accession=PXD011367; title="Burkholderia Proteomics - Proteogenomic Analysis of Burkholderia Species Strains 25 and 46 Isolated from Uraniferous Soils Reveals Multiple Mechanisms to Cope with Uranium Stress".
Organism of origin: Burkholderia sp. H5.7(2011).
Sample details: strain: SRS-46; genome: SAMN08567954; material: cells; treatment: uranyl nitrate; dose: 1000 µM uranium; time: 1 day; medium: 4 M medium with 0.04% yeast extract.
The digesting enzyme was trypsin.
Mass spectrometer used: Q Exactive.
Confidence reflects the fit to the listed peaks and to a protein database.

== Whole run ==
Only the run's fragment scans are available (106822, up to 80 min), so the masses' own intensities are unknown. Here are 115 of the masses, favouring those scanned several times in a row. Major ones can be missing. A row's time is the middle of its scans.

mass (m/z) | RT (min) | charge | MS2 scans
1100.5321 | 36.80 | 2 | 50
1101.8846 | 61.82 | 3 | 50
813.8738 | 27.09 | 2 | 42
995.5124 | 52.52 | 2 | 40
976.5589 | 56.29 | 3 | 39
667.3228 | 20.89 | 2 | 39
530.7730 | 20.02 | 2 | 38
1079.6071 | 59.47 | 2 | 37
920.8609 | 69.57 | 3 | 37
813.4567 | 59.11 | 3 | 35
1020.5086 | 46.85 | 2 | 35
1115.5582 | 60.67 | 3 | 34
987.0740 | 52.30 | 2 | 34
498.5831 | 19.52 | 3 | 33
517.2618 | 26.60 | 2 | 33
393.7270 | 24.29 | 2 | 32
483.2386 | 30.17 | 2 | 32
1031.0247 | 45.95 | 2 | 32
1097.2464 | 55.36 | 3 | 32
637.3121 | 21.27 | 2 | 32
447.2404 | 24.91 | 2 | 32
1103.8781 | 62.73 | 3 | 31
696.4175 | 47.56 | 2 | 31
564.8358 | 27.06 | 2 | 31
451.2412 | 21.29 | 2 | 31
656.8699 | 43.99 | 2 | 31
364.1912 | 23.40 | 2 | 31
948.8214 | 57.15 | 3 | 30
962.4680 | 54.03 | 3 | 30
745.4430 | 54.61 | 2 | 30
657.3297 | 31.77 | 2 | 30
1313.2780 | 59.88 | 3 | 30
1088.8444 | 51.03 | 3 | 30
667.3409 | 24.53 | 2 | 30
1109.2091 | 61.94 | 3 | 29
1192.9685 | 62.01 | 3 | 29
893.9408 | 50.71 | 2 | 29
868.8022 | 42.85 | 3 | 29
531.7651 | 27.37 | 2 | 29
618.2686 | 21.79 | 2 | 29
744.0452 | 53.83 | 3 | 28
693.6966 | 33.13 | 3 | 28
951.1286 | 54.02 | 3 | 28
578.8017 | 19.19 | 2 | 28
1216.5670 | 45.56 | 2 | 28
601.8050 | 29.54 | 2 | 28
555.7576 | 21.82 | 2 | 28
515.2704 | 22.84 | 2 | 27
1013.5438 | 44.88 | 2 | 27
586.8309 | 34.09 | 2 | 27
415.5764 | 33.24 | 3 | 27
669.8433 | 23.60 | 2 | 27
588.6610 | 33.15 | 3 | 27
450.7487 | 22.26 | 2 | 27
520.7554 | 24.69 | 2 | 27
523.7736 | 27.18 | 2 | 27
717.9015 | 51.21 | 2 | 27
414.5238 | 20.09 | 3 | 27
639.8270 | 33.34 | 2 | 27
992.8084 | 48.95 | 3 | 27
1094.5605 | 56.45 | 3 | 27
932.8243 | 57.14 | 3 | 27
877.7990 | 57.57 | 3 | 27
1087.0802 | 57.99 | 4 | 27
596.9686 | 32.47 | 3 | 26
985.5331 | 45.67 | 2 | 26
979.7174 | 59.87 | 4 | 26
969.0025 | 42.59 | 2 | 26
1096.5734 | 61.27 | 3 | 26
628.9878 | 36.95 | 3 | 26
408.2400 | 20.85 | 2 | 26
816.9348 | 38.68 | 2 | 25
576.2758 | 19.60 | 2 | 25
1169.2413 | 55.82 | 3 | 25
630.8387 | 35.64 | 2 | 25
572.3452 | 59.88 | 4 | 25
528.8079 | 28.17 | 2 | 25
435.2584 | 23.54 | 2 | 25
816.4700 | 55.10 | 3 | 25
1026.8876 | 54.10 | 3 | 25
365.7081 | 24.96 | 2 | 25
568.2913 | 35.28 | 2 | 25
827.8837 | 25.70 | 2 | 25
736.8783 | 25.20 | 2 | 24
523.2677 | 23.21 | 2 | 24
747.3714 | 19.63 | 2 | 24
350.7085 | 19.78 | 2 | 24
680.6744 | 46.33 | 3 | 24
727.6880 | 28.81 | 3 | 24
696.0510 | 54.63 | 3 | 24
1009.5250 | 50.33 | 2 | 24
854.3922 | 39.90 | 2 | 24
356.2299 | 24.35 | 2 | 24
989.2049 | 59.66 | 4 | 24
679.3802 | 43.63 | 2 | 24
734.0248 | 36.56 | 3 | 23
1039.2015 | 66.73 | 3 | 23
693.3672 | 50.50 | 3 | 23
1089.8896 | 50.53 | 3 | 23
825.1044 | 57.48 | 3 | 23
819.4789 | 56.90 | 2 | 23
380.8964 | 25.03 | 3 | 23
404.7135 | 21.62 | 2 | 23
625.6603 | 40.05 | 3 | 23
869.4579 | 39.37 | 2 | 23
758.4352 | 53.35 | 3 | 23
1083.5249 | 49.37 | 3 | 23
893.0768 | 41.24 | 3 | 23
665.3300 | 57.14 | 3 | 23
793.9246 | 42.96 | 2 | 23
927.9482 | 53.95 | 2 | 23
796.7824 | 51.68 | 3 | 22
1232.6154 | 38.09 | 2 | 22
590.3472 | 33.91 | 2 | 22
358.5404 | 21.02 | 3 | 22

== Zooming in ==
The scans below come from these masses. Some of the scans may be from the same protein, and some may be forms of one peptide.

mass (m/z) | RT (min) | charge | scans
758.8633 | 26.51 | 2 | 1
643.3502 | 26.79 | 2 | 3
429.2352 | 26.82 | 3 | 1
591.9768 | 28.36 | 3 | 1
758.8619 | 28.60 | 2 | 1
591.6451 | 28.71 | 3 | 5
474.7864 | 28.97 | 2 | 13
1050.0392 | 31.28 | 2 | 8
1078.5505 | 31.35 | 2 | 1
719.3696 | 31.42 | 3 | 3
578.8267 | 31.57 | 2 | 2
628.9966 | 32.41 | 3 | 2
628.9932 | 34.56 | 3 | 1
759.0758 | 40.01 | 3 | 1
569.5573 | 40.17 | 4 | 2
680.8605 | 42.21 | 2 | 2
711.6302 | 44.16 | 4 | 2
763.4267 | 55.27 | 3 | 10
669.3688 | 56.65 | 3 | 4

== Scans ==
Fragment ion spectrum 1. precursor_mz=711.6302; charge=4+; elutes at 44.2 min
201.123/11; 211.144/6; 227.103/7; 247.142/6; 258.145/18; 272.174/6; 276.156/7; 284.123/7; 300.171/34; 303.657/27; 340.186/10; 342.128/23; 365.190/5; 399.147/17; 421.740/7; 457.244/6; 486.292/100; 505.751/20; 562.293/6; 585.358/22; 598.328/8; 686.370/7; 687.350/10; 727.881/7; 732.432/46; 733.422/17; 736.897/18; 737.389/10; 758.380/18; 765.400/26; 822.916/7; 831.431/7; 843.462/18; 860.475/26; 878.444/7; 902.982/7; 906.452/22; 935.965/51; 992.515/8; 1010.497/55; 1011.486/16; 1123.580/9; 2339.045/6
Peak annotations: 276.16 -> y2, 486.29 -> y4, 585.36 -> y5, 732.43 -> y6, 860.48 -> y7, 457.24 -> b4, 686.37 -> b12++, 736.90 -> b13++, 765.40 -> b14++, 878.44 -> b16++, 935.97 -> b17++, 992.52 -> b18++, 258.15 -> y2-H2O, 843.46 -> y7-NH3, 421.74 -> y7-H2O++, 727.88 -> b13-H2O++, 211.14 -> int. PI, 227.10 -> int. PE, 247.14 -> int. FV, 284.12 -> int. GPE, 340.19 -> int. PIE, 342.13 -> int. PED, 399.15 -> int. GPED
Candidate: VDNKIIRPSANYTGPEDLQFVPIEK
Confidence in the match: high
Protein: a variant or close relative of Citrate synthase (BW685_06175, A0A1R1JGD2, Burkholderia ubonensis)

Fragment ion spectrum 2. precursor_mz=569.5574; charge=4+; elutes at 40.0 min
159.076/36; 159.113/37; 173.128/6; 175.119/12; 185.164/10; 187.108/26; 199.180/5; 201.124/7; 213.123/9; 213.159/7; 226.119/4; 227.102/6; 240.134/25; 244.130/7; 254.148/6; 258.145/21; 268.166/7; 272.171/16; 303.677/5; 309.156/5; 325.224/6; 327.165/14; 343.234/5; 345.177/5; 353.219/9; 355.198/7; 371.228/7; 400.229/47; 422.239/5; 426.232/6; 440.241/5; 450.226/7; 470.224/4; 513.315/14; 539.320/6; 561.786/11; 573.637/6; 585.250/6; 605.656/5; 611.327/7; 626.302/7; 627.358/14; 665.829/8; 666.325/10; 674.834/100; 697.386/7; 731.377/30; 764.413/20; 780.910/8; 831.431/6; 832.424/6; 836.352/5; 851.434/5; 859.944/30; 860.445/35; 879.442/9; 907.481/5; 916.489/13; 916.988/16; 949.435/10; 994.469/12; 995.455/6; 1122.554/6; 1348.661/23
Peak annotations: 175.12 -> y1, 400.23 -> y4, 513.32 -> y5, 627.36 -> y6, 764.41 -> y7, 879.44 -> y8, 994.47 -> y9, 1122.55 -> y10, 561.79 -> y10++, 626.30 -> y11++, 1348.66 -> y12, 674.83 -> y12++, 450.23 -> y12+++, 731.38 -> y13++, 780.91 -> y14++, 831.43 -> y15++, 859.94 -> y16++, 573.64 -> y16+++, 916.49 -> y17++, 611.33 -> y17+++, 159.08 -> b2, 258.15 -> b3, 345.18 -> b4, 665.83 -> y12-H2O++, 666.33 -> y12-NH3++, 851.43 -> y16-NH3++, 907.48 -> y17-H2O++, 240.13 -> b3-H2O, 327.17 -> b4-H2O, 426.23 -> b5-H2O, 539.32 -> b6-H2O, 697.39 -> b8-H2O, 159.11 -> int. VS-CO, 173.13 -> int. TV-CO, 185.16 -> int. VL-CO, 187.11 -> int. VS, 201.12 -> int. TV, 213.16 -> int. VL, 226.12 -> int. PGA, 227.10 -> int. PE, 244.13 -> int. KD, 268.17 -> int. LPG, 355.20 -> int. PEK, 371.23 -> int. VLGT, 470.22 -> int. PEKD, 585.25 -> int. PEKDD, 860.45 -> y16++ M+1, 916.99 -> y17++ M+1
Candidate: TGVSVLGTVLPEKDDHNLPGAR
Confidence in the match: very high
Protein: Citrate synthase (BW685_06175, A0A1R1JGD2, Burkholderia ubonensis)

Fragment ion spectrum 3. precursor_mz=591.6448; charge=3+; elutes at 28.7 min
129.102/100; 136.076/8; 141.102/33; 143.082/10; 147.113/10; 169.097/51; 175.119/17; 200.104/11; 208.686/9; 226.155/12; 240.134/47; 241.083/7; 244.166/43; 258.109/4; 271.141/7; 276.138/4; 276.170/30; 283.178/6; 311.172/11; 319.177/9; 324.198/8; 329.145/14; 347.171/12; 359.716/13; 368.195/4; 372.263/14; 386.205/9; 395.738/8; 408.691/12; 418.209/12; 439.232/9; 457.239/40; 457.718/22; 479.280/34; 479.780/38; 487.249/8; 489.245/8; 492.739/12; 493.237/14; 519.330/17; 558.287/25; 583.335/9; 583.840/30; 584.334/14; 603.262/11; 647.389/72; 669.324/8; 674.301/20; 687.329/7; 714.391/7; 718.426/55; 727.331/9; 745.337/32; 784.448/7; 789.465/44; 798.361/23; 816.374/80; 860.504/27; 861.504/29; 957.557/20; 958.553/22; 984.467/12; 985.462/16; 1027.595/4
Peak annotations: 147.11 -> y1, 244.17 -> y2, 372.26 -> y3, 519.33 -> y4, 647.39 -> y6, 324.20 -> y6++, 718.43 -> y7, 359.72 -> y7++, 789.47 -> y8, 860.50 -> y9, 957.56 -> y10, 479.28 -> y10++, 603.26 -> b5, 674.30 -> b6, 745.34 -> b7, 816.37 -> b8, 408.69 -> b8++, 984.47 -> b10, 492.74 -> b10++, 129.10 -> y1-H2O, 226.16 -> y2-H2O, 241.08 -> b2-H2O, 727.33 -> b7-H2O, 798.36 -> b8-H2O, 141.10 -> int. AP-CO, 143.08 -> int. AA, 169.10 -> int. AP, 200.10 -> int. AAG, 240.13 -> int. AAP, 258.11 -> int. DAA, 271.14 -> int. AAAG, 276.17 -> int. FK, 311.17 -> int. AAAP, 329.15 -> int. DAAA, 347.17 -> int. AGAF, 368.20 -> int. PAAAG, 386.21 -> int. KDAA, 439.23 -> int. PAAAGA, 479.78 -> y10++ M+1, 493.24 -> b10++ M+1, 861.50 -> y9 M+1, 958.55 -> y10 M+1
Candidate: [Acetyl]-SETKDAAAPAAAGAFKPK
Confidence in the match: very high
Protein: Citrate synthase (BW685_06175, A0A1R1JGD2, Burkholderia ubonensis)

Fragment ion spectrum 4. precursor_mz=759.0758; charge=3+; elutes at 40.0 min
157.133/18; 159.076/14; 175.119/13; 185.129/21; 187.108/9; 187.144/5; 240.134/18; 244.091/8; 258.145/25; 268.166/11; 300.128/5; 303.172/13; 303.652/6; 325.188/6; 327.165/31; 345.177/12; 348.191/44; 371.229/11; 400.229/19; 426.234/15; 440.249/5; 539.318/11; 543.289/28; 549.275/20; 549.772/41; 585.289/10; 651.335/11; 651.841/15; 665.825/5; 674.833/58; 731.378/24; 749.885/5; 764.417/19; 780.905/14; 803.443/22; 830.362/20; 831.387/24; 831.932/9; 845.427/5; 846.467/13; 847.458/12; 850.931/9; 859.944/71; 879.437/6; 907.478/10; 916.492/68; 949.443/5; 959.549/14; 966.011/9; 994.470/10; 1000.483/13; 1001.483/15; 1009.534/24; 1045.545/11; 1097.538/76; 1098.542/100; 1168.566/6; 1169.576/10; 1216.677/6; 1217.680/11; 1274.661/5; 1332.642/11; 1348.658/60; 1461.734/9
The same neutral mass as scan 2, at another charge and at about the same time. The peaks in common include scan 2's y8, y9, y12, y12++, y13++, y14++, y16++ and y17++.
Peak annotations: 175.12 -> y1, 400.23 -> y4, 764.42 -> y7, 879.44 -> y8, 994.47 -> y9, 1348.66 -> y12, 674.83 -> y12++, 1461.73 -> y13, 731.38 -> y13++, 780.91 -> y14++, 859.94 -> y16++, 916.49 -> y17++, 966.01 -> y18++, 1009.53 -> y19++, 159.08 -> b2, 258.15 -> b3, 345.18 -> b4, 665.83 -> y12-H2O++, 850.93 -> y16-H2O++, 907.48 -> y17-H2O++, 240.13 -> b3-H2O, 327.17 -> b4-H2O, 426.23 -> b5-H2O, 539.32 -> b6-H2O, 187.11 -> int. VS, 268.17 -> int. LPG, 325.19 -> int. NLP, 371.23 -> int. VLGT
Candidate: TGVSVLGTVLPEKDDHNLPGAR
Confidence in the match: very high
Protein: Citrate synthase (BW685_06175, A0A1R1JGD2, Burkholderia ubonensis)

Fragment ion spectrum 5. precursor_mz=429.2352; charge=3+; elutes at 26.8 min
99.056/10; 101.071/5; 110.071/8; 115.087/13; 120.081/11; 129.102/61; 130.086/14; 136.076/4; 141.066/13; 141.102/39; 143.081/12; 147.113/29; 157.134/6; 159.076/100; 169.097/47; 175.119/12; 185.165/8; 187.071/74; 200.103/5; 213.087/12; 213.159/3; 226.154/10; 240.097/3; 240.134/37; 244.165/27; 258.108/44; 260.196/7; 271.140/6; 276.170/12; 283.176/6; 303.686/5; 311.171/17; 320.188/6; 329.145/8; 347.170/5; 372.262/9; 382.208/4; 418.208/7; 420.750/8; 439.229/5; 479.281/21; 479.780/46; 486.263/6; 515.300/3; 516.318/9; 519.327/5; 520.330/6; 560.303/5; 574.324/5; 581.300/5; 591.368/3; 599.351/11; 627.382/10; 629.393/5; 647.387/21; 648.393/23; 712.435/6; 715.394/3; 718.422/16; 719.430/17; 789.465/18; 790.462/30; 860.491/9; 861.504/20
Against scan 3, the neutral mass is about 487.23 Da lighter. Recurring here: scan 3's y2, y3, y4, y6, y7, y8, y9 and y10++. Moved by the same mass: scan 3's b6 to 187.07 (b2 here), b7 to 258.11 (b3 here), b8 to 329.15 (b4 here).
Peak annotations: 147.11 -> y1, 244.17 -> y2, 372.26 -> y3, 519.33 -> y4, 647.39 -> y6, 718.42 -> y7, 789.47 -> y8, 860.49 -> y9, 479.28 -> y10++, 187.07 -> b2, 258.11 -> b3, 329.15 -> b4, 129.10 -> y1-H2O, 130.09 -> y1-NH3, 226.15 -> y2-H2O, 240.10 -> b3-H2O, 159.08 -> a2, 115.09 -> int. AA-CO, 141.10 -> int. AP-CO, 143.08 -> int. AA, 169.10 -> int. AP, 200.10 -> int. AAG, 240.13 -> int. AAP, 271.14 -> int. AAAG, 276.17 -> int. FK, 311.17 -> int. AAAP, 347.17 -> int. AGAF, 439.23 -> int. PAAAGA, 120.08 -> immonium F
Candidate: DAAAPAAAGAFKPK
Confidence in the match: very high
Protein: Citrate synthase (BW685_06175, A0A1R1JGD2, Burkholderia ubonensis)

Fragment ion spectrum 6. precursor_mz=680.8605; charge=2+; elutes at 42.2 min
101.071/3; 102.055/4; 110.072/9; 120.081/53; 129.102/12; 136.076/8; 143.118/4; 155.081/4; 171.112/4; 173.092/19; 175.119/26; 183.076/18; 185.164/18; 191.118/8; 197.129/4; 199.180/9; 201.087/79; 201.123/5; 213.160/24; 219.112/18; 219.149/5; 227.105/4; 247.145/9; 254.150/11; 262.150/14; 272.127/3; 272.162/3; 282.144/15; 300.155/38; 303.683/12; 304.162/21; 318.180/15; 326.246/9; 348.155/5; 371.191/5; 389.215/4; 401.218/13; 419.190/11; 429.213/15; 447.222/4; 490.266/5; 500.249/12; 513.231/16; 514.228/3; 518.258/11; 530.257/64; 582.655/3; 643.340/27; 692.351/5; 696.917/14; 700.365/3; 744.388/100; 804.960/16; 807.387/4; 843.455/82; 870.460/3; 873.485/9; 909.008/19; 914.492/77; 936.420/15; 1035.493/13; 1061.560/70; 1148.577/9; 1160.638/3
Peak annotations: 175.12 -> y1, 304.16 -> y2, 530.26 -> y4, 643.34 -> y5, 744.39 -> y6, 843.46 -> y7, 914.49 -> y8, 1061.56 -> y9, 1160.64 -> y10, 201.09 -> b2, 300.16 -> b3, 447.22 -> b4, 518.26 -> b5, 513.23 -> y4-NH3, 183.08 -> b2-H2O, 282.14 -> b3-H2O, 429.21 -> b4-H2O, 500.25 -> b5-H2O, 700.37 -> b7-H2O, 102.06 -> a1, 173.09 -> a2, 272.16 -> a3, 490.27 -> a5, 143.12 -> int. AV-CO, 171.11 -> int. AV, 191.12 -> int. FA-CO, 201.12 -> int. VT, 219.11 -> int. FA, 219.15 -> int. VF-CO, 227.11 -> int. PE, 247.15 -> int. VF, 318.18 -> int. AVF, 389.22 -> int. AVFA, 120.08 -> immonium F
Candidate: EAVFAVTIPEER
Confidence in the match: very high
Protein: L-threonine dehydratase (ilvA, A0A8I1DMU2, Burkholderia cepacia)
Likely also present: VLLVEDLTTDSR, 2+, precursor 680.87. Ions: 213.16 -> b2, 262.15 -> y2, 326.25 -> b3, 692.35 -> y6, 807.39 -> y7, 936.42 -> y8, 1035.49 -> y9, 1148.58 -> y10

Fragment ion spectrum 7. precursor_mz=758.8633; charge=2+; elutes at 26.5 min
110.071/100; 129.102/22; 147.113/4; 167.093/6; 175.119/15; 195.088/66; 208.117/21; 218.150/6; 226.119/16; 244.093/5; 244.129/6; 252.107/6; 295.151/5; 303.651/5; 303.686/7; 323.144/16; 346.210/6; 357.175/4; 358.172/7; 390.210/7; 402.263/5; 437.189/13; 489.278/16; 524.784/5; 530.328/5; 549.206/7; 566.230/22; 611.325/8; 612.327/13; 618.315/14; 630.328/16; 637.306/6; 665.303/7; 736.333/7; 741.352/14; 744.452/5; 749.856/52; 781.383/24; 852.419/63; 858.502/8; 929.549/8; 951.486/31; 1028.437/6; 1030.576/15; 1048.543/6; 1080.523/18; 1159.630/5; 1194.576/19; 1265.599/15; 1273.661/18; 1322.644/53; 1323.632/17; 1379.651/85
Peak annotations: 175.12 -> y1, 390.21 -> y3, 489.28 -> y4, 618.32 -> y5, 781.38 -> y6, 852.42 -> y7, 951.49 -> y8, 1080.52 -> y9, 1194.58 -> y10, 1265.60 -> y11, 1322.64 -> y12, 1379.65 -> y13, 195.09 -> b2, 252.11 -> b3, 323.14 -> b4, 437.19 -> b5, 566.23 -> b6, 665.30 -> b7, 736.33 -> b8, 1028.44 -> b10, 549.21 -> b6-NH3, 167.09 -> a2, 295.15 -> a4, 637.31 -> a7, 749.86 -> precursor-H2O++, 244.09 -> int. NE, 357.18 -> int. EVQ, 110.07 -> immonium H
Candidate: HGGANEVAYEVQSR
Confidence in the match: very high
Protein: Citrate synthase (BW685_06175, A0A1R1JGD2, Burkholderia ubonensis)

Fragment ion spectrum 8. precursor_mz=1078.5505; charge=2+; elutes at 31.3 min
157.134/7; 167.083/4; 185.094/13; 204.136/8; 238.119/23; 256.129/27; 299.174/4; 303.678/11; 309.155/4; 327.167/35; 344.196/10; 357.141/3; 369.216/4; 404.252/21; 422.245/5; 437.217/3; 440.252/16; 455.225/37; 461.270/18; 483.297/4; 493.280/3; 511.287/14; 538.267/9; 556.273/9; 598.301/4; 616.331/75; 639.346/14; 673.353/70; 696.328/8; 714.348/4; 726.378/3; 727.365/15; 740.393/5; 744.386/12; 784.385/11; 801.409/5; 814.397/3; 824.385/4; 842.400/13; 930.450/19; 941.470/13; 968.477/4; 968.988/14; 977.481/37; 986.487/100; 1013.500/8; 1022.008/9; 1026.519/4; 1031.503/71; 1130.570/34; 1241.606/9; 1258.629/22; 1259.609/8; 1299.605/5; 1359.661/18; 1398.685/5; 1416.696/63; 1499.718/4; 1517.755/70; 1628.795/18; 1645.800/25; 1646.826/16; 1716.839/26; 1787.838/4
Peak annotations: no ion series assigned
Candidate: unassigned

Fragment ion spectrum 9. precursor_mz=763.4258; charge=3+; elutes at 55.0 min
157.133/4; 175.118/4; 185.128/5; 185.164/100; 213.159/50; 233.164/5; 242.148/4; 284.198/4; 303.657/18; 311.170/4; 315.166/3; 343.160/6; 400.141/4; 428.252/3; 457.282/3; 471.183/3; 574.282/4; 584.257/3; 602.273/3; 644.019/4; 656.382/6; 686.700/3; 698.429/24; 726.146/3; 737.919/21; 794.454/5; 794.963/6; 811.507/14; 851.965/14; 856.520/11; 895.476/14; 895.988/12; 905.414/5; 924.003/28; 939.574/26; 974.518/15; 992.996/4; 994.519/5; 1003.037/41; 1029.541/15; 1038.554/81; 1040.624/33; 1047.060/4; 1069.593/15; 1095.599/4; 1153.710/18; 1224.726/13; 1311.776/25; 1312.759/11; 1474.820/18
Peak annotations: 457.28 -> y4, 698.43 -> y7, 811.51 -> y8, 939.57 -> y10, 1040.62 -> y11, 1153.71 -> y12, 1224.73 -> y13, 1311.78 -> y14, 656.38 -> y14++, 1474.82 -> y15, 737.92 -> y15++, 794.45 -> y16++, 851.97 -> y17++, 924.00 -> y19++, 974.52 -> y20++, 1003.04 -> y21++, 1038.55 -> y22++, 213.16 -> b2, 284.20 -> b3, 994.52 -> y21-NH3++, 1029.54 -> y22-H2O++, 185.16 -> a2, 157.13 -> int. IA-CO, 185.13 -> int. IA, 242.15 -> int. IAG, 794.96 -> y16++ M+1
Candidate: VIAGTGSDIYSAITGAIGALRGPK
Confidence in the match: very high
Protein: Citrate synthase (BW685_06175, A0A1R1JGD2, Burkholderia ubonensis)

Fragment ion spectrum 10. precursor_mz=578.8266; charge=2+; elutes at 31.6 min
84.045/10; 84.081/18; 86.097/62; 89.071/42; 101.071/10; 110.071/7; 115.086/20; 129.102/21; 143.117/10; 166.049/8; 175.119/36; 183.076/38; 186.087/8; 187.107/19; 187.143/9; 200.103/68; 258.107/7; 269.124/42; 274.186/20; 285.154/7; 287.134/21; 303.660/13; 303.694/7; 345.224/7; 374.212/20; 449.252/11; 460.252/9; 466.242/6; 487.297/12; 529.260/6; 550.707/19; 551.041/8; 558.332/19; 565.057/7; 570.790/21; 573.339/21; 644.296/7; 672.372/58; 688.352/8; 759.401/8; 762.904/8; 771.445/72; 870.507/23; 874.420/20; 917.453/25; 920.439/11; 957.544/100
Peak annotations: 175.12 -> y1, 374.21 -> y3, 487.30 -> y4, 558.33 -> y5, 672.37 -> y6, 771.45 -> y7, 870.51 -> y8, 957.54 -> y9, 200.10 -> b2, 287.13 -> b3, 183.08 -> b2-NH3, 269.12 -> b3-H2O, 186.09 -> int. NA, 187.11 -> int. SV, 285.15 -> int. VNA, 84.05 -> immonium Q-NH3, 86.10 -> immonium L/I, 101.07 -> immonium Q
Candidate: AQSVVNALAQR
Confidence in the match: very high
Protein: Membrane protein (VL15_30225, A0A0J5WAU3, Burkholderia cepacia)

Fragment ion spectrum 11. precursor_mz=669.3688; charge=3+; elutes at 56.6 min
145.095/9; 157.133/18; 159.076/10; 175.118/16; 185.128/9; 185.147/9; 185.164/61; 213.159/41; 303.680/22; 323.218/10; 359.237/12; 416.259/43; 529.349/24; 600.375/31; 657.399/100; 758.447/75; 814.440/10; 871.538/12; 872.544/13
Compared with scan 9, the neutral mass is about 282.17 Da lighter. Shared peaks include that scan's b2. Shifted by that mass: that scan's y7 to 416.26 (y4 here), y8 to 529.35 (y5 here), y10 to 657.40 (y7 here), y11 to 758.45 (y8 here), y12 to 871.54 (y9 here).
Peak annotations: 175.12 -> y1, 359.24 -> y3, 416.26 -> y4, 529.35 -> y5, 600.38 -> y6, 657.40 -> y7, 758.45 -> y8, 871.54 -> y9, 213.16 -> b2, 814.44 -> b9, 185.16 -> a2, 157.13 -> int. IA-CO, 159.08 -> int. GT, 185.13 -> int. IA
Candidate: VIAGTGSDIYSAITGAIGALR
Confidence in the match: very high
Protein: Citrate synthase (BW685_06175, A0A1R1JGD2, Burkholderia ubonensis)

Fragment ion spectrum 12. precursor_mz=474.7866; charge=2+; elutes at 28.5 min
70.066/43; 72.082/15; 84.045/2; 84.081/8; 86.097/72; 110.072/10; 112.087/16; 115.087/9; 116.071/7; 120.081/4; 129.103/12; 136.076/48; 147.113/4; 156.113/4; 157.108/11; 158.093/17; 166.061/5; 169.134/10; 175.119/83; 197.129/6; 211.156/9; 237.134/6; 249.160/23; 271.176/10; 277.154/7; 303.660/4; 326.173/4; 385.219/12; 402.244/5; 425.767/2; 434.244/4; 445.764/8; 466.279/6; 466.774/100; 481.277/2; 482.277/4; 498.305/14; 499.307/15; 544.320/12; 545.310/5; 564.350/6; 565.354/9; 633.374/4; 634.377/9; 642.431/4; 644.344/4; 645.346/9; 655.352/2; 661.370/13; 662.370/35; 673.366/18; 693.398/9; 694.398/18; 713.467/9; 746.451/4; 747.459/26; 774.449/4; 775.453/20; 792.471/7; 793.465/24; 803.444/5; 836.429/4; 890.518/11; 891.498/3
Peak annotations: 175.12 -> y1, 564.35 -> y4, 693.40 -> y5, 792.47 -> y6, 385.22 -> b3, 498.31 -> b4, 661.37 -> b5, 774.45 -> b6, 157.11 -> y1-H2O, 158.09 -> y1-NH3, 271.18 -> y2-NH3, 434.24 -> y3-NH3, 481.28 -> b4-NH3, 644.34 -> b5-NH3, 633.37 -> a5, 466.28 -> precursor-NH3++, 72.08 -> immonium V, 84.05 -> immonium E-H2O, 86.10 -> immonium L/I, 112.09 -> immonium R-NH3, 136.08 -> immonium Y
Candidate: RVEIYLR
Confidence in the match: very high
Protein: Membrane protein (VL15_30225, A0A0J5WAU3, Burkholderia cepacia)
Likely also present: LYEAAGIGR, 2+, precursor 475.26. Ions: 277.15 -> b2, 402.24 -> y4, 544.32 -> y6, 673.37 -> y7, 836.43 -> y8

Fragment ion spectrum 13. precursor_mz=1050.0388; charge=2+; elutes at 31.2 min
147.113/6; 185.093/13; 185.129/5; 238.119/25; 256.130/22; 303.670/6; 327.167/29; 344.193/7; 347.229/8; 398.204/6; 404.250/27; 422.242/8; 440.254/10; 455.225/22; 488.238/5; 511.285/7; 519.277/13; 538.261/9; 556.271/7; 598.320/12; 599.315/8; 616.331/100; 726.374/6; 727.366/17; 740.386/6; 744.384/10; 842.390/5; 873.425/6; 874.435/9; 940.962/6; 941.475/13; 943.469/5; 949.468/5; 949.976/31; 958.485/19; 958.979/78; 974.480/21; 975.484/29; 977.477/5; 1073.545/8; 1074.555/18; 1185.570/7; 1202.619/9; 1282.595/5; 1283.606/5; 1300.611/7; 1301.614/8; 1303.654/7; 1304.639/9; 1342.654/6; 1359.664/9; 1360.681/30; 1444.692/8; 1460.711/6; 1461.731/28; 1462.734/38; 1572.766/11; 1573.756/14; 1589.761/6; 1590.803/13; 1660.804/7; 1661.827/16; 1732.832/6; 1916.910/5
Peak annotations: 147.11 -> y1, 347.23 -> y3, 404.25 -> y4, 519.28 -> y5, 616.33 -> y6, 744.38 -> y7, 873.43 -> y8, 974.48 -> y9, 1073.55 -> y10, 1359.66 -> y13, 1460.71 -> y14, 185.13 -> b2, 440.25 -> b5, 511.29 -> b6, 740.39 -> b8, 598.32 -> y6-H2O, 726.37 -> y7-H2O, 727.37 -> y7-NH3, 1342.65 -> y13-NH3, 949.47 -> y19-NH3++, 422.24 -> b5-H2O, 238.12 -> int. APS-H2O, 256.13 -> int. APS, 327.17 -> int. APSA, 455.23 -> int. PSAAQ, 556.27 -> int. PSAAQT
Candidate: LAPSAAQTGTQVTEQPDGSLK
Confidence in the match: very high
Protein: Membrane protein (VL15_30225, A0A0J5WAU3, Burkholderia cepacia)

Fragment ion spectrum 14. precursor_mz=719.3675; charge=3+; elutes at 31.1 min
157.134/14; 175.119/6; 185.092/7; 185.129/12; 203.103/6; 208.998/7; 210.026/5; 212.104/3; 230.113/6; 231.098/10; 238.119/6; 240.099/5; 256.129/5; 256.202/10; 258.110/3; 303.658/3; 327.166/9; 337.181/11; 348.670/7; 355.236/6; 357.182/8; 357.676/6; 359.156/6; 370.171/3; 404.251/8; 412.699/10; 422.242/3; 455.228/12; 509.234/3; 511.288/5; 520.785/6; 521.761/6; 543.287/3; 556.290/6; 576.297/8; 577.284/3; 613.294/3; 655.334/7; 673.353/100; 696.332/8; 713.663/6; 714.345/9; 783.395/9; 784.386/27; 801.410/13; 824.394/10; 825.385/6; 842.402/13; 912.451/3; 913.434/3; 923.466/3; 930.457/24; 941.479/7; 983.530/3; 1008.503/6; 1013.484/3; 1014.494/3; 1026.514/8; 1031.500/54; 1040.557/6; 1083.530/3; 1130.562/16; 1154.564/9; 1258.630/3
Compared with scan 13, this peptide measures about 57.02 Da heavier. Shared peaks include that scan's b2, b6 and y4. Moved by the same mass: that scan's y5 to 576.30, y6 to 673.35, y7 to 801.41, y8 to 930.46, y9 to 1031.50.
Peak annotations: 404.25 -> y4, 576.30 -> y5, 673.35 -> y6, 337.18 -> y6++, 801.41 -> y7, 930.46 -> y8, 1031.50 -> y9, 1130.56 -> y10, 1258.63 -> y11, 185.13 -> b2, 511.29 -> b6, 1026.51 -> b11, 655.33 -> y6-H2O, 783.40 -> y7-H2O, 784.39 -> y7-NH3, 912.45 -> y8-H2O, 913.43 -> y8-NH3, 1013.48 -> y9-H2O, 422.24 -> b5-H2O, 1008.50 -> b11-H2O, 157.13 -> a2, 185.09 -> int. PS, 203.10 -> int. TE-CO, 212.10 -> int. QT-H2O, 230.11 -> int. QT, 231.10 -> int. TE, 238.12 -> int. APS-H2O, 240.10 -> int. EQ-H2O, 256.13 -> int. APS, 258.11 -> int. EQ, 327.17 -> int. APSA, 359.16 -> int. TEQ, 455.23 -> int. PSAAQ, 1014.49 -> y9-H2O M+1
Candidate: LAPSAAQTGTQVTEQPD[Carbamidomethyl]GSLK
Confidence in the match: moderate
Protein: Membrane protein (VL15_30225, A0A0J5WAU3, Burkholderia cepacia), if the peptide is right

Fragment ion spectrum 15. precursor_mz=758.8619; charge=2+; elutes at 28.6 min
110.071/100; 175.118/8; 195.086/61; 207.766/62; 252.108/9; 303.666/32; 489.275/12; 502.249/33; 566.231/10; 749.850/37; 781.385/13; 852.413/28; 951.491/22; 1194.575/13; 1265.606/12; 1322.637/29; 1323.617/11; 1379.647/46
Same precursor as scan 7, but 2 min later. The peaks in common include that scan's y4, y6, y7, y8, y10, y11, y12 and y13.
Peak annotations: 175.12 -> y1, 489.28 -> y4, 781.39 -> y6, 852.41 -> y7, 951.49 -> y8, 1194.58 -> y10, 1265.61 -> y11, 1322.64 -> y12, 1379.65 -> y13, 195.09 -> b2, 252.11 -> b3, 566.23 -> b6, 749.85 -> precursor-H2O++, 110.07 -> immonium H
Candidate: HGGANEVAYEVQSR
Confidence in the match: very high
Protein: Citrate synthase (BW685_06175, A0A1R1JGD2, Burkholderia ubonensis)

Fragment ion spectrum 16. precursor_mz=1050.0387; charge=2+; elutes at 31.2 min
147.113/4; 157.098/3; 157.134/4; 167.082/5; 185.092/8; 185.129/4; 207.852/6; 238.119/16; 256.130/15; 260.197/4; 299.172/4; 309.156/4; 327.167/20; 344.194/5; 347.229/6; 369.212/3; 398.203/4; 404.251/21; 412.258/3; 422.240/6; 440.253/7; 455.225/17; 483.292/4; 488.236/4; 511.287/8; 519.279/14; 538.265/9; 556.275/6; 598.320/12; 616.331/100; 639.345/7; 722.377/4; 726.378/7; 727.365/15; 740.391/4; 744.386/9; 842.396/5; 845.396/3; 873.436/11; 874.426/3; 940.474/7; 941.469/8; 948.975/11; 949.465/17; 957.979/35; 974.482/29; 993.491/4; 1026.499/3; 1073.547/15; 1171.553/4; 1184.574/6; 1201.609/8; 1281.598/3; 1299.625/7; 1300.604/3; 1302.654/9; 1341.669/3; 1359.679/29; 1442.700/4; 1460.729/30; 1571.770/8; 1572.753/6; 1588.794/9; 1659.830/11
The same precursor as scan 13 and at about the same time. Recurring here: that scan's y5, y6, y7, y8, y9, y10, y13 and y14.
Peak annotations: 147.11 -> y1, 260.20 -> y2, 347.23 -> y3, 404.25 -> y4, 519.28 -> y5, 616.33 -> y6, 744.39 -> y7, 873.44 -> y8, 974.48 -> y9, 1073.55 -> y10, 1201.61 -> y11, 1302.65 -> y12, 1359.68 -> y13, 1460.73 -> y14, 1588.79 -> y15, 1659.83 -> y16, 957.98 -> y19++, 993.49 -> y20++, 185.13 -> b2, 369.21 -> b4, 440.25 -> b5, 511.29 -> b6, 639.35 -> b7, 740.39 -> b8, 598.32 -> y6-H2O, 726.38 -> y7-H2O, 727.37 -> y7-NH3, 1184.57 -> y11-NH3, 1341.67 -> y13-H2O, 1442.70 -> y14-H2O, 1571.77 -> y15-NH3, 948.98 -> y19-H2O++, 949.47 -> y19-NH3++, 422.24 -> b5-H2O, 722.38 -> b8-H2O, 157.13 -> a2, 412.26 -> a5, 483.29 -> a6, 157.10 -> int. PS-CO, 167.08 -> int. PS-H2O, 185.09 -> int. PS, 238.12 -> int. APS-H2O, 256.13 -> int. APS, 327.17 -> int. APSA, 455.23 -> int. PSAAQ, 556.28 -> int. PSAAQT
Candidate: LAPSAAQTGTQVTEQPDGSLK
Confidence in the match: very high
Protein: Membrane protein (VL15_30225, A0A0J5WAU3, Burkholderia cepacia)

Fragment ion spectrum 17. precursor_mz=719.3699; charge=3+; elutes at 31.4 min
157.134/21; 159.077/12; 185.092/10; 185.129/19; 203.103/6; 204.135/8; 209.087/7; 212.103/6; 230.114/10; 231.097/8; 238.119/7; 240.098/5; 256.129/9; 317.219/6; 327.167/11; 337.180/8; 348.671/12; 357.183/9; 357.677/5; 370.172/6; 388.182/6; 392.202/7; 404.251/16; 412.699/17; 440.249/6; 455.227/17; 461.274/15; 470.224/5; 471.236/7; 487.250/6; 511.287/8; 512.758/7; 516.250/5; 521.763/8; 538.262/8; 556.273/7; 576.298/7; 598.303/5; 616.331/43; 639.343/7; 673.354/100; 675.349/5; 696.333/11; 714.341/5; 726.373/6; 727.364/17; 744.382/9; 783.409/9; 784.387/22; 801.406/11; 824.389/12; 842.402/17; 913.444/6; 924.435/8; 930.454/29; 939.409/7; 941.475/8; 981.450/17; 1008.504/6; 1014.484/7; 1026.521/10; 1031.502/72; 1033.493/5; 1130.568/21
Peak annotations: no ion series assigned
Candidate: unknown

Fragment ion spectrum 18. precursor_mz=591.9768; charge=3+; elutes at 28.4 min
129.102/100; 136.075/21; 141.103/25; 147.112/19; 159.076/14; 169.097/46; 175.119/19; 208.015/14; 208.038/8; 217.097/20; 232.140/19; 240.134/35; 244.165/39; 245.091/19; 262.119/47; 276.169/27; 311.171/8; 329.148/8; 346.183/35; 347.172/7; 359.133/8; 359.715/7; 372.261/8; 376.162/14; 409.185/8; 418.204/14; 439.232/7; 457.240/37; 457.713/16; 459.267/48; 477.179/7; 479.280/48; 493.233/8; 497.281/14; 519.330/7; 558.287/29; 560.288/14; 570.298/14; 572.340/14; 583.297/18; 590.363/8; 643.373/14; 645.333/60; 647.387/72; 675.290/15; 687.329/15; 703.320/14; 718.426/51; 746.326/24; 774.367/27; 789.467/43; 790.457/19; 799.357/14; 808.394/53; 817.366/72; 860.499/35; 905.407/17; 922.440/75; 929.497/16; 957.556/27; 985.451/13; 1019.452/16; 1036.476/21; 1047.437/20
Compared with scan 3, this peptide measures about 1.00 Da heavier. The peaks in common include that scan's y4, y6, y7, y7++, y8, y9, y10 and y10++. Moved by the same mass, divided by the ion's charge: that scan's b6 to 675.29, b7 to 746.33, b8 to 817.37, b8++ to 409.19, b10 to 985.45.
Peak annotations: 147.11 -> y1, 244.17 -> y2, 372.26 -> y3, 519.33 -> y4, 590.36 -> y5, 647.39 -> y6, 718.43 -> y7, 359.72 -> y7++, 789.47 -> y8, 860.50 -> y9, 957.56 -> y10, 479.28 -> y10++, 675.29 -> b6, 746.33 -> b7, 817.37 -> b8, 409.19 -> b8++, 457.71 -> b9++, 985.45 -> b10, 493.23 -> b10++, 129.10 -> y1-H2O, 329.15 -> b6-H2O++, 799.36 -> b8-H2O, 240.13 -> int. AAP, 311.17 -> int. AAAP, 347.17 -> int. AGAF, 439.23 -> int. PAAAGA
Candidate: [Carbamyl]-SETKDAAAPAAAGAFKPK
Confidence in the match: moderate
Protein: Citrate synthase (BW685_06175, A0A1R1JGD2, Burkholderia ubonensis), if the peptide is right

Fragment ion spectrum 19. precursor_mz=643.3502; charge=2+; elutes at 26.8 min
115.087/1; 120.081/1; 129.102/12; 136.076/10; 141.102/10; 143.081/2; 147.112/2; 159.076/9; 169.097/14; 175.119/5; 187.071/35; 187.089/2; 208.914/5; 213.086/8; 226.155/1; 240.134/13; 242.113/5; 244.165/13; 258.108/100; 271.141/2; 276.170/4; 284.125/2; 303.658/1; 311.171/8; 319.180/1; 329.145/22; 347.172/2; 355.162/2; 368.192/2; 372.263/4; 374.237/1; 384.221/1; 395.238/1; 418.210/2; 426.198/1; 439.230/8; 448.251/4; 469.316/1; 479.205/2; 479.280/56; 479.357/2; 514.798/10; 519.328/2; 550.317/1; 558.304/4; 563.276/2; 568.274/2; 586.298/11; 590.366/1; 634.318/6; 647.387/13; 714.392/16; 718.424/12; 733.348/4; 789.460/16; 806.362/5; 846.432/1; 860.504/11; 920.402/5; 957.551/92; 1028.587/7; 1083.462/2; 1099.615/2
Same neutral mass as scan 5, at another charge and at about the same time. Recurring here: that scan's y2, y3, y4, y6, y7, y8, y9 and y10++.
Peak annotations: 147.11 -> y1, 244.17 -> y2, 372.26 -> y3, 519.33 -> y4, 590.37 -> y5, 647.39 -> y6, 718.42 -> y7, 789.46 -> y8, 395.24 -> y8++, 860.50 -> y9, 957.55 -> y10, 479.28 -> y10++, 1028.59 -> y11, 514.80 -> y11++, 1099.62 -> y12, 550.32 -> y12++, 187.07 -> b2, 258.11 -> b3, 329.15 -> b4, 426.20 -> b5, 568.27 -> b7, 129.10 -> y1-H2O, 226.16 -> y2-H2O, 159.08 -> a2, 115.09 -> int. AA-CO, 141.10 -> int. AP-CO, 143.08 -> int. AA, 169.10 -> int. AP, 240.13 -> int. AAP, 271.14 -> int. AAAG, 276.17 -> int. FK, 311.17 -> int. AAAP, 347.17 -> int. AGAF, 368.19 -> int. PAAAG, 439.23 -> int. PAAAGA, 120.08 -> immonium F
Candidate: DAAAPAAAGAFKPK
Confidence in the match: very high
Protein: Citrate synthase (BW685_06175, A0A1R1JGD2, Burkholderia ubonensis)

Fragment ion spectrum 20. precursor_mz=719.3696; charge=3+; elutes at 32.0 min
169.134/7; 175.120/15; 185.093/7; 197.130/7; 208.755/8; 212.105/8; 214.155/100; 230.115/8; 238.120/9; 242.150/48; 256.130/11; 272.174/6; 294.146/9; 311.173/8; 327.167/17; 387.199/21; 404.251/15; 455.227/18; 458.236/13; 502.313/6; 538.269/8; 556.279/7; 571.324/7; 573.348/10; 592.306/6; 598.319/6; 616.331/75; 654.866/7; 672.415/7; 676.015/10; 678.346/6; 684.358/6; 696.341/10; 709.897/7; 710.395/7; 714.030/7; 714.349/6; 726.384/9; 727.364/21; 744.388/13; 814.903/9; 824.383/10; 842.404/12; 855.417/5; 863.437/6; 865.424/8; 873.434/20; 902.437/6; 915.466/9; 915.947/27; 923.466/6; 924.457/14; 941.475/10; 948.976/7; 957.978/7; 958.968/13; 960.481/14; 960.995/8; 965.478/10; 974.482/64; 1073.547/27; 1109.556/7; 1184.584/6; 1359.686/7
Peak annotations: 404.25 -> y4, 616.33 -> y6, 744.39 -> y7, 873.43 -> y8, 974.48 -> y9, 1073.55 -> y10, 1359.69 -> y13, 957.98 -> y19++, 242.15 -> b2, 598.32 -> y6-H2O, 726.38 -> y7-H2O, 727.36 -> y7-NH3, 855.42 -> y8-H2O, 1184.58 -> y11-NH3, 592.31 -> y11-H2O++, 948.98 -> y19-H2O++, 214.16 -> a2, 185.09 -> int. PS, 212.11 -> int. QT-H2O, 230.12 -> int. QT, 238.12 -> int. APS-H2O, 256.13 -> int. APS, 327.17 -> int. APSA, 455.23 -> int. PSAAQ
Candidate: [Carbamidomethyl]-LAPSAAQTGTQVTEQPDGSLK
Confidence in the match: very low
Protein: Membrane protein (VL15_30225, A0A0J5WAU3, Burkholderia cepacia), if the peptide is right

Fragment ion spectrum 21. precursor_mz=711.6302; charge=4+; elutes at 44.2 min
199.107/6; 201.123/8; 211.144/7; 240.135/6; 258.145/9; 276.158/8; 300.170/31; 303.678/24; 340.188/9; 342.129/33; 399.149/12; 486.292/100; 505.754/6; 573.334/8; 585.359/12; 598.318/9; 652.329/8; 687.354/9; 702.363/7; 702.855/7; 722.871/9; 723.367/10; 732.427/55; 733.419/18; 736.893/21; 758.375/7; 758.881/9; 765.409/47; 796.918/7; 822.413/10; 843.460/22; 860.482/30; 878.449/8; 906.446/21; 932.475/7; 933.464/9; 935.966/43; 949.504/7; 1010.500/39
Same precursor as scan 1 and at about the same time. Shared peaks include that scan's b14++, b16++, b17++, y2, y4, y5, y6 and y7.
Peak annotations: 276.16 -> y2, 486.29 -> y4, 585.36 -> y5, 732.43 -> y6, 860.48 -> y7, 736.89 -> b13++, 765.41 -> b14++, 878.45 -> b16++, 935.97 -> b17++, 258.15 -> y2-H2O, 843.46 -> y7-NH3, 211.14 -> int. PI, 340.19 -> int. PIE, 342.13 -> int. PED, 399.15 -> int. GPED
Candidate: VDNKIIRPSANYTGPEDLQFVPIEK
Confidence in the match: high
Protein: a variant or close relative of Citrate synthase (BW685_06175, A0A1R1JGD2, Burkholderia ubonensis)

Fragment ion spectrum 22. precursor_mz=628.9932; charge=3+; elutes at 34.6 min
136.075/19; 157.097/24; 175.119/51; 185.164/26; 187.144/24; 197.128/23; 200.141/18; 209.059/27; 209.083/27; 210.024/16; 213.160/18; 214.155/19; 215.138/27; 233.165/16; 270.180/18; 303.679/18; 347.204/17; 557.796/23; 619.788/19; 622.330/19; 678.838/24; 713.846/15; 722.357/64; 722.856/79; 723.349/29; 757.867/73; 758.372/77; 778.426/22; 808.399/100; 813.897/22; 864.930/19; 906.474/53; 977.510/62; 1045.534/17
Peak annotations: 175.12 -> y1, 622.33 -> y6, 778.43 -> y8, 906.47 -> y9, 977.51 -> y10, 557.80 -> y11++, 678.84 -> y14++, 722.36 -> y15++, 757.87 -> y16++, 808.40 -> y17++, 864.93 -> y18++, 157.10 -> b2, 270.18 -> b3, 713.85 -> y15-NH3++, 185.16 -> int. VI-CO, 187.14 -> int. IT-CO, 197.13 -> int. IT-H2O, 213.16 -> int. VI, 215.14 -> int. IT, 722.86 -> y15++ M+1, 758.37 -> y16++ M+1
Candidate: GVITASAGNHAQGVAFSAAR
Confidence in the match: very high
Protein: L-threonine dehydratase (ilvA, A0A8I1DMU2, Burkholderia cepacia)

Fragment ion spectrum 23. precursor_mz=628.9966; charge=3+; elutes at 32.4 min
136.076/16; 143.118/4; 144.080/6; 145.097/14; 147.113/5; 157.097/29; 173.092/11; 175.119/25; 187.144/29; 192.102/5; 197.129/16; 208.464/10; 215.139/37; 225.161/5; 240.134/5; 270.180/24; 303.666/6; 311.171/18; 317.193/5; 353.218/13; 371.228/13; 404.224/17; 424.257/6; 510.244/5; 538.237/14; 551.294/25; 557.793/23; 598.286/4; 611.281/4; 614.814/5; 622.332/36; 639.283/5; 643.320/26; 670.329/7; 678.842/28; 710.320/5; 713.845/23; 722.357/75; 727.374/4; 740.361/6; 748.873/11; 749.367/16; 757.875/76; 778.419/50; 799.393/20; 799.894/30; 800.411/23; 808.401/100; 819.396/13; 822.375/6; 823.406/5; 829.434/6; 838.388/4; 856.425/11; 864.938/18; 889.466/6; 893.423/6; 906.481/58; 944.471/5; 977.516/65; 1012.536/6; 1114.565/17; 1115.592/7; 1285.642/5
The same precursor as scan 22, but 2 min earlier. The peaks in common include that scan's y9, y10, y11++, y14++, y15++, y16++, y17++ and y18++.
Peak annotations: 175.12 -> y1, 317.19 -> y3, 404.22 -> y4, 551.29 -> y5, 622.33 -> y6, 778.42 -> y8, 906.48 -> y9, 977.52 -> y10, 1114.57 -> y11, 557.79 -> y11++, 614.81 -> y12++, 1285.64 -> y13, 643.32 -> y13++, 678.84 -> y14++, 722.36 -> y15++, 757.88 -> y16++, 808.40 -> y17++, 864.94 -> y18++, 157.10 -> b2, 270.18 -> b3, 371.23 -> b4, 670.33 -> y14-NH3++, 713.85 -> y15-NH3++, 748.87 -> y16-H2O++, 749.37 -> y16-NH3++, 799.39 -> y17-H2O++, 799.89 -> y17-NH3++, 856.43 -> y18-NH3++, 353.22 -> b4-H2O, 424.26 -> b5-H2O, 145.10 -> int. TA-CO, 173.09 -> int. TA, 187.14 -> int. IT-CO, 197.13 -> int. IT-H2O, 215.14 -> int. IT
Candidate: GVITASAGNHAQGVAFSAAR
Confidence in the match: very high
Protein: L-threonine dehydratase (ilvA, A0A8I1DMU2, Burkholderia cepacia)

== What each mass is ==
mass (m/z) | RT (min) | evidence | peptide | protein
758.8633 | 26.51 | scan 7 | HGGANEVAYEVQSR | Citrate synthase (A0A1R1JGD2)
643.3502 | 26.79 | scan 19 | DAAAPAAAGAFKPK | Citrate synthase (A0A1R1JGD2)
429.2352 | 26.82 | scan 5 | DAAAPAAAGAFKPK | Citrate synthase (A0A1R1JGD2)
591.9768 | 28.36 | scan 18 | [Carbamyl]-SETKDAAAPAAAGAFKPK (uncertain) | Citrate synthase (A0A1R1JGD2), if the peptide is right
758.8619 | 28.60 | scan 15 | HGGANEVAYEVQSR | Citrate synthase (A0A1R1JGD2)
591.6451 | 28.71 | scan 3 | [Acetyl]-SETKDAAAPAAAGAFKPK | Citrate synthase (A0A1R1JGD2)
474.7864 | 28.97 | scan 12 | RVEIYLR | Membrane protein (A0A0J5WAU3)
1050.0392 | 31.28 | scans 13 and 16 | LAPSAAQTGTQVTEQPDGSLK | Membrane protein (A0A0J5WAU3)
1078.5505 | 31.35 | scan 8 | unknown | -
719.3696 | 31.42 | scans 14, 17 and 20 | LAPSAAQTGTQVTEQPD[Carbamidomethyl]GSLK (uncertain) | Membrane protein (A0A0J5WAU3), if the peptide is right
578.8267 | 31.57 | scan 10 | AQSVVNALAQR | Membrane protein (A0A0J5WAU3)
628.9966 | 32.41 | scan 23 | GVITASAGNHAQGVAFSAAR | ilvA
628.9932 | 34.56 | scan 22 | GVITASAGNHAQGVAFSAAR | ilvA
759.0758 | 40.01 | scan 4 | TGVSVLGTVLPEKDDHNLPGAR | Citrate synthase (A0A1R1JGD2)
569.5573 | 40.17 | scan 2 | TGVSVLGTVLPEKDDHNLPGAR | Citrate synthase (A0A1R1JGD2)
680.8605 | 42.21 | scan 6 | EAVFAVTIPEER | ilvA
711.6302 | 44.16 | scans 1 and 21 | VDNKIIRPSANYTGPEDLQFVPIEK | a variant or close relative of Citrate synthase (A0A1R1JGD2)
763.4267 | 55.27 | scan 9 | VIAGTGSDIYSAITGAIGALRGPK | Citrate synthase (A0A1R1JGD2)
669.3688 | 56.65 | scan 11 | VIAGTGSDIYSAITGAIGALR | Citrate synthase (A0A1R1JGD2)

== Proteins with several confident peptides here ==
- Scans 1, 2, 3, 4, 5, 7, 9, 11, 15, 19 and 21: 7 peptides of Citrate synthase (BW685_06175, A0A1R1JGD2, Burkholderia ubonensis) or of its close relatives. Scan 18 may belong here too.
- Scans 6, 22 and 23: 2 peptides of L-threonine dehydratase (ilvA, A0A8I1DMU2, Burkholderia cepacia). These scans cover residues 71-90 and 332-343 of its 507 residues.
- Scans 10, 12, 13 and 16: 3 peptides of Membrane protein (VL15_30225, A0A0J5WAU3, Burkholderia cepacia). These scans cover residues 79-99, 161-171 and 203-209 of its 214 residues. Scans 14 and 20 may belong here too.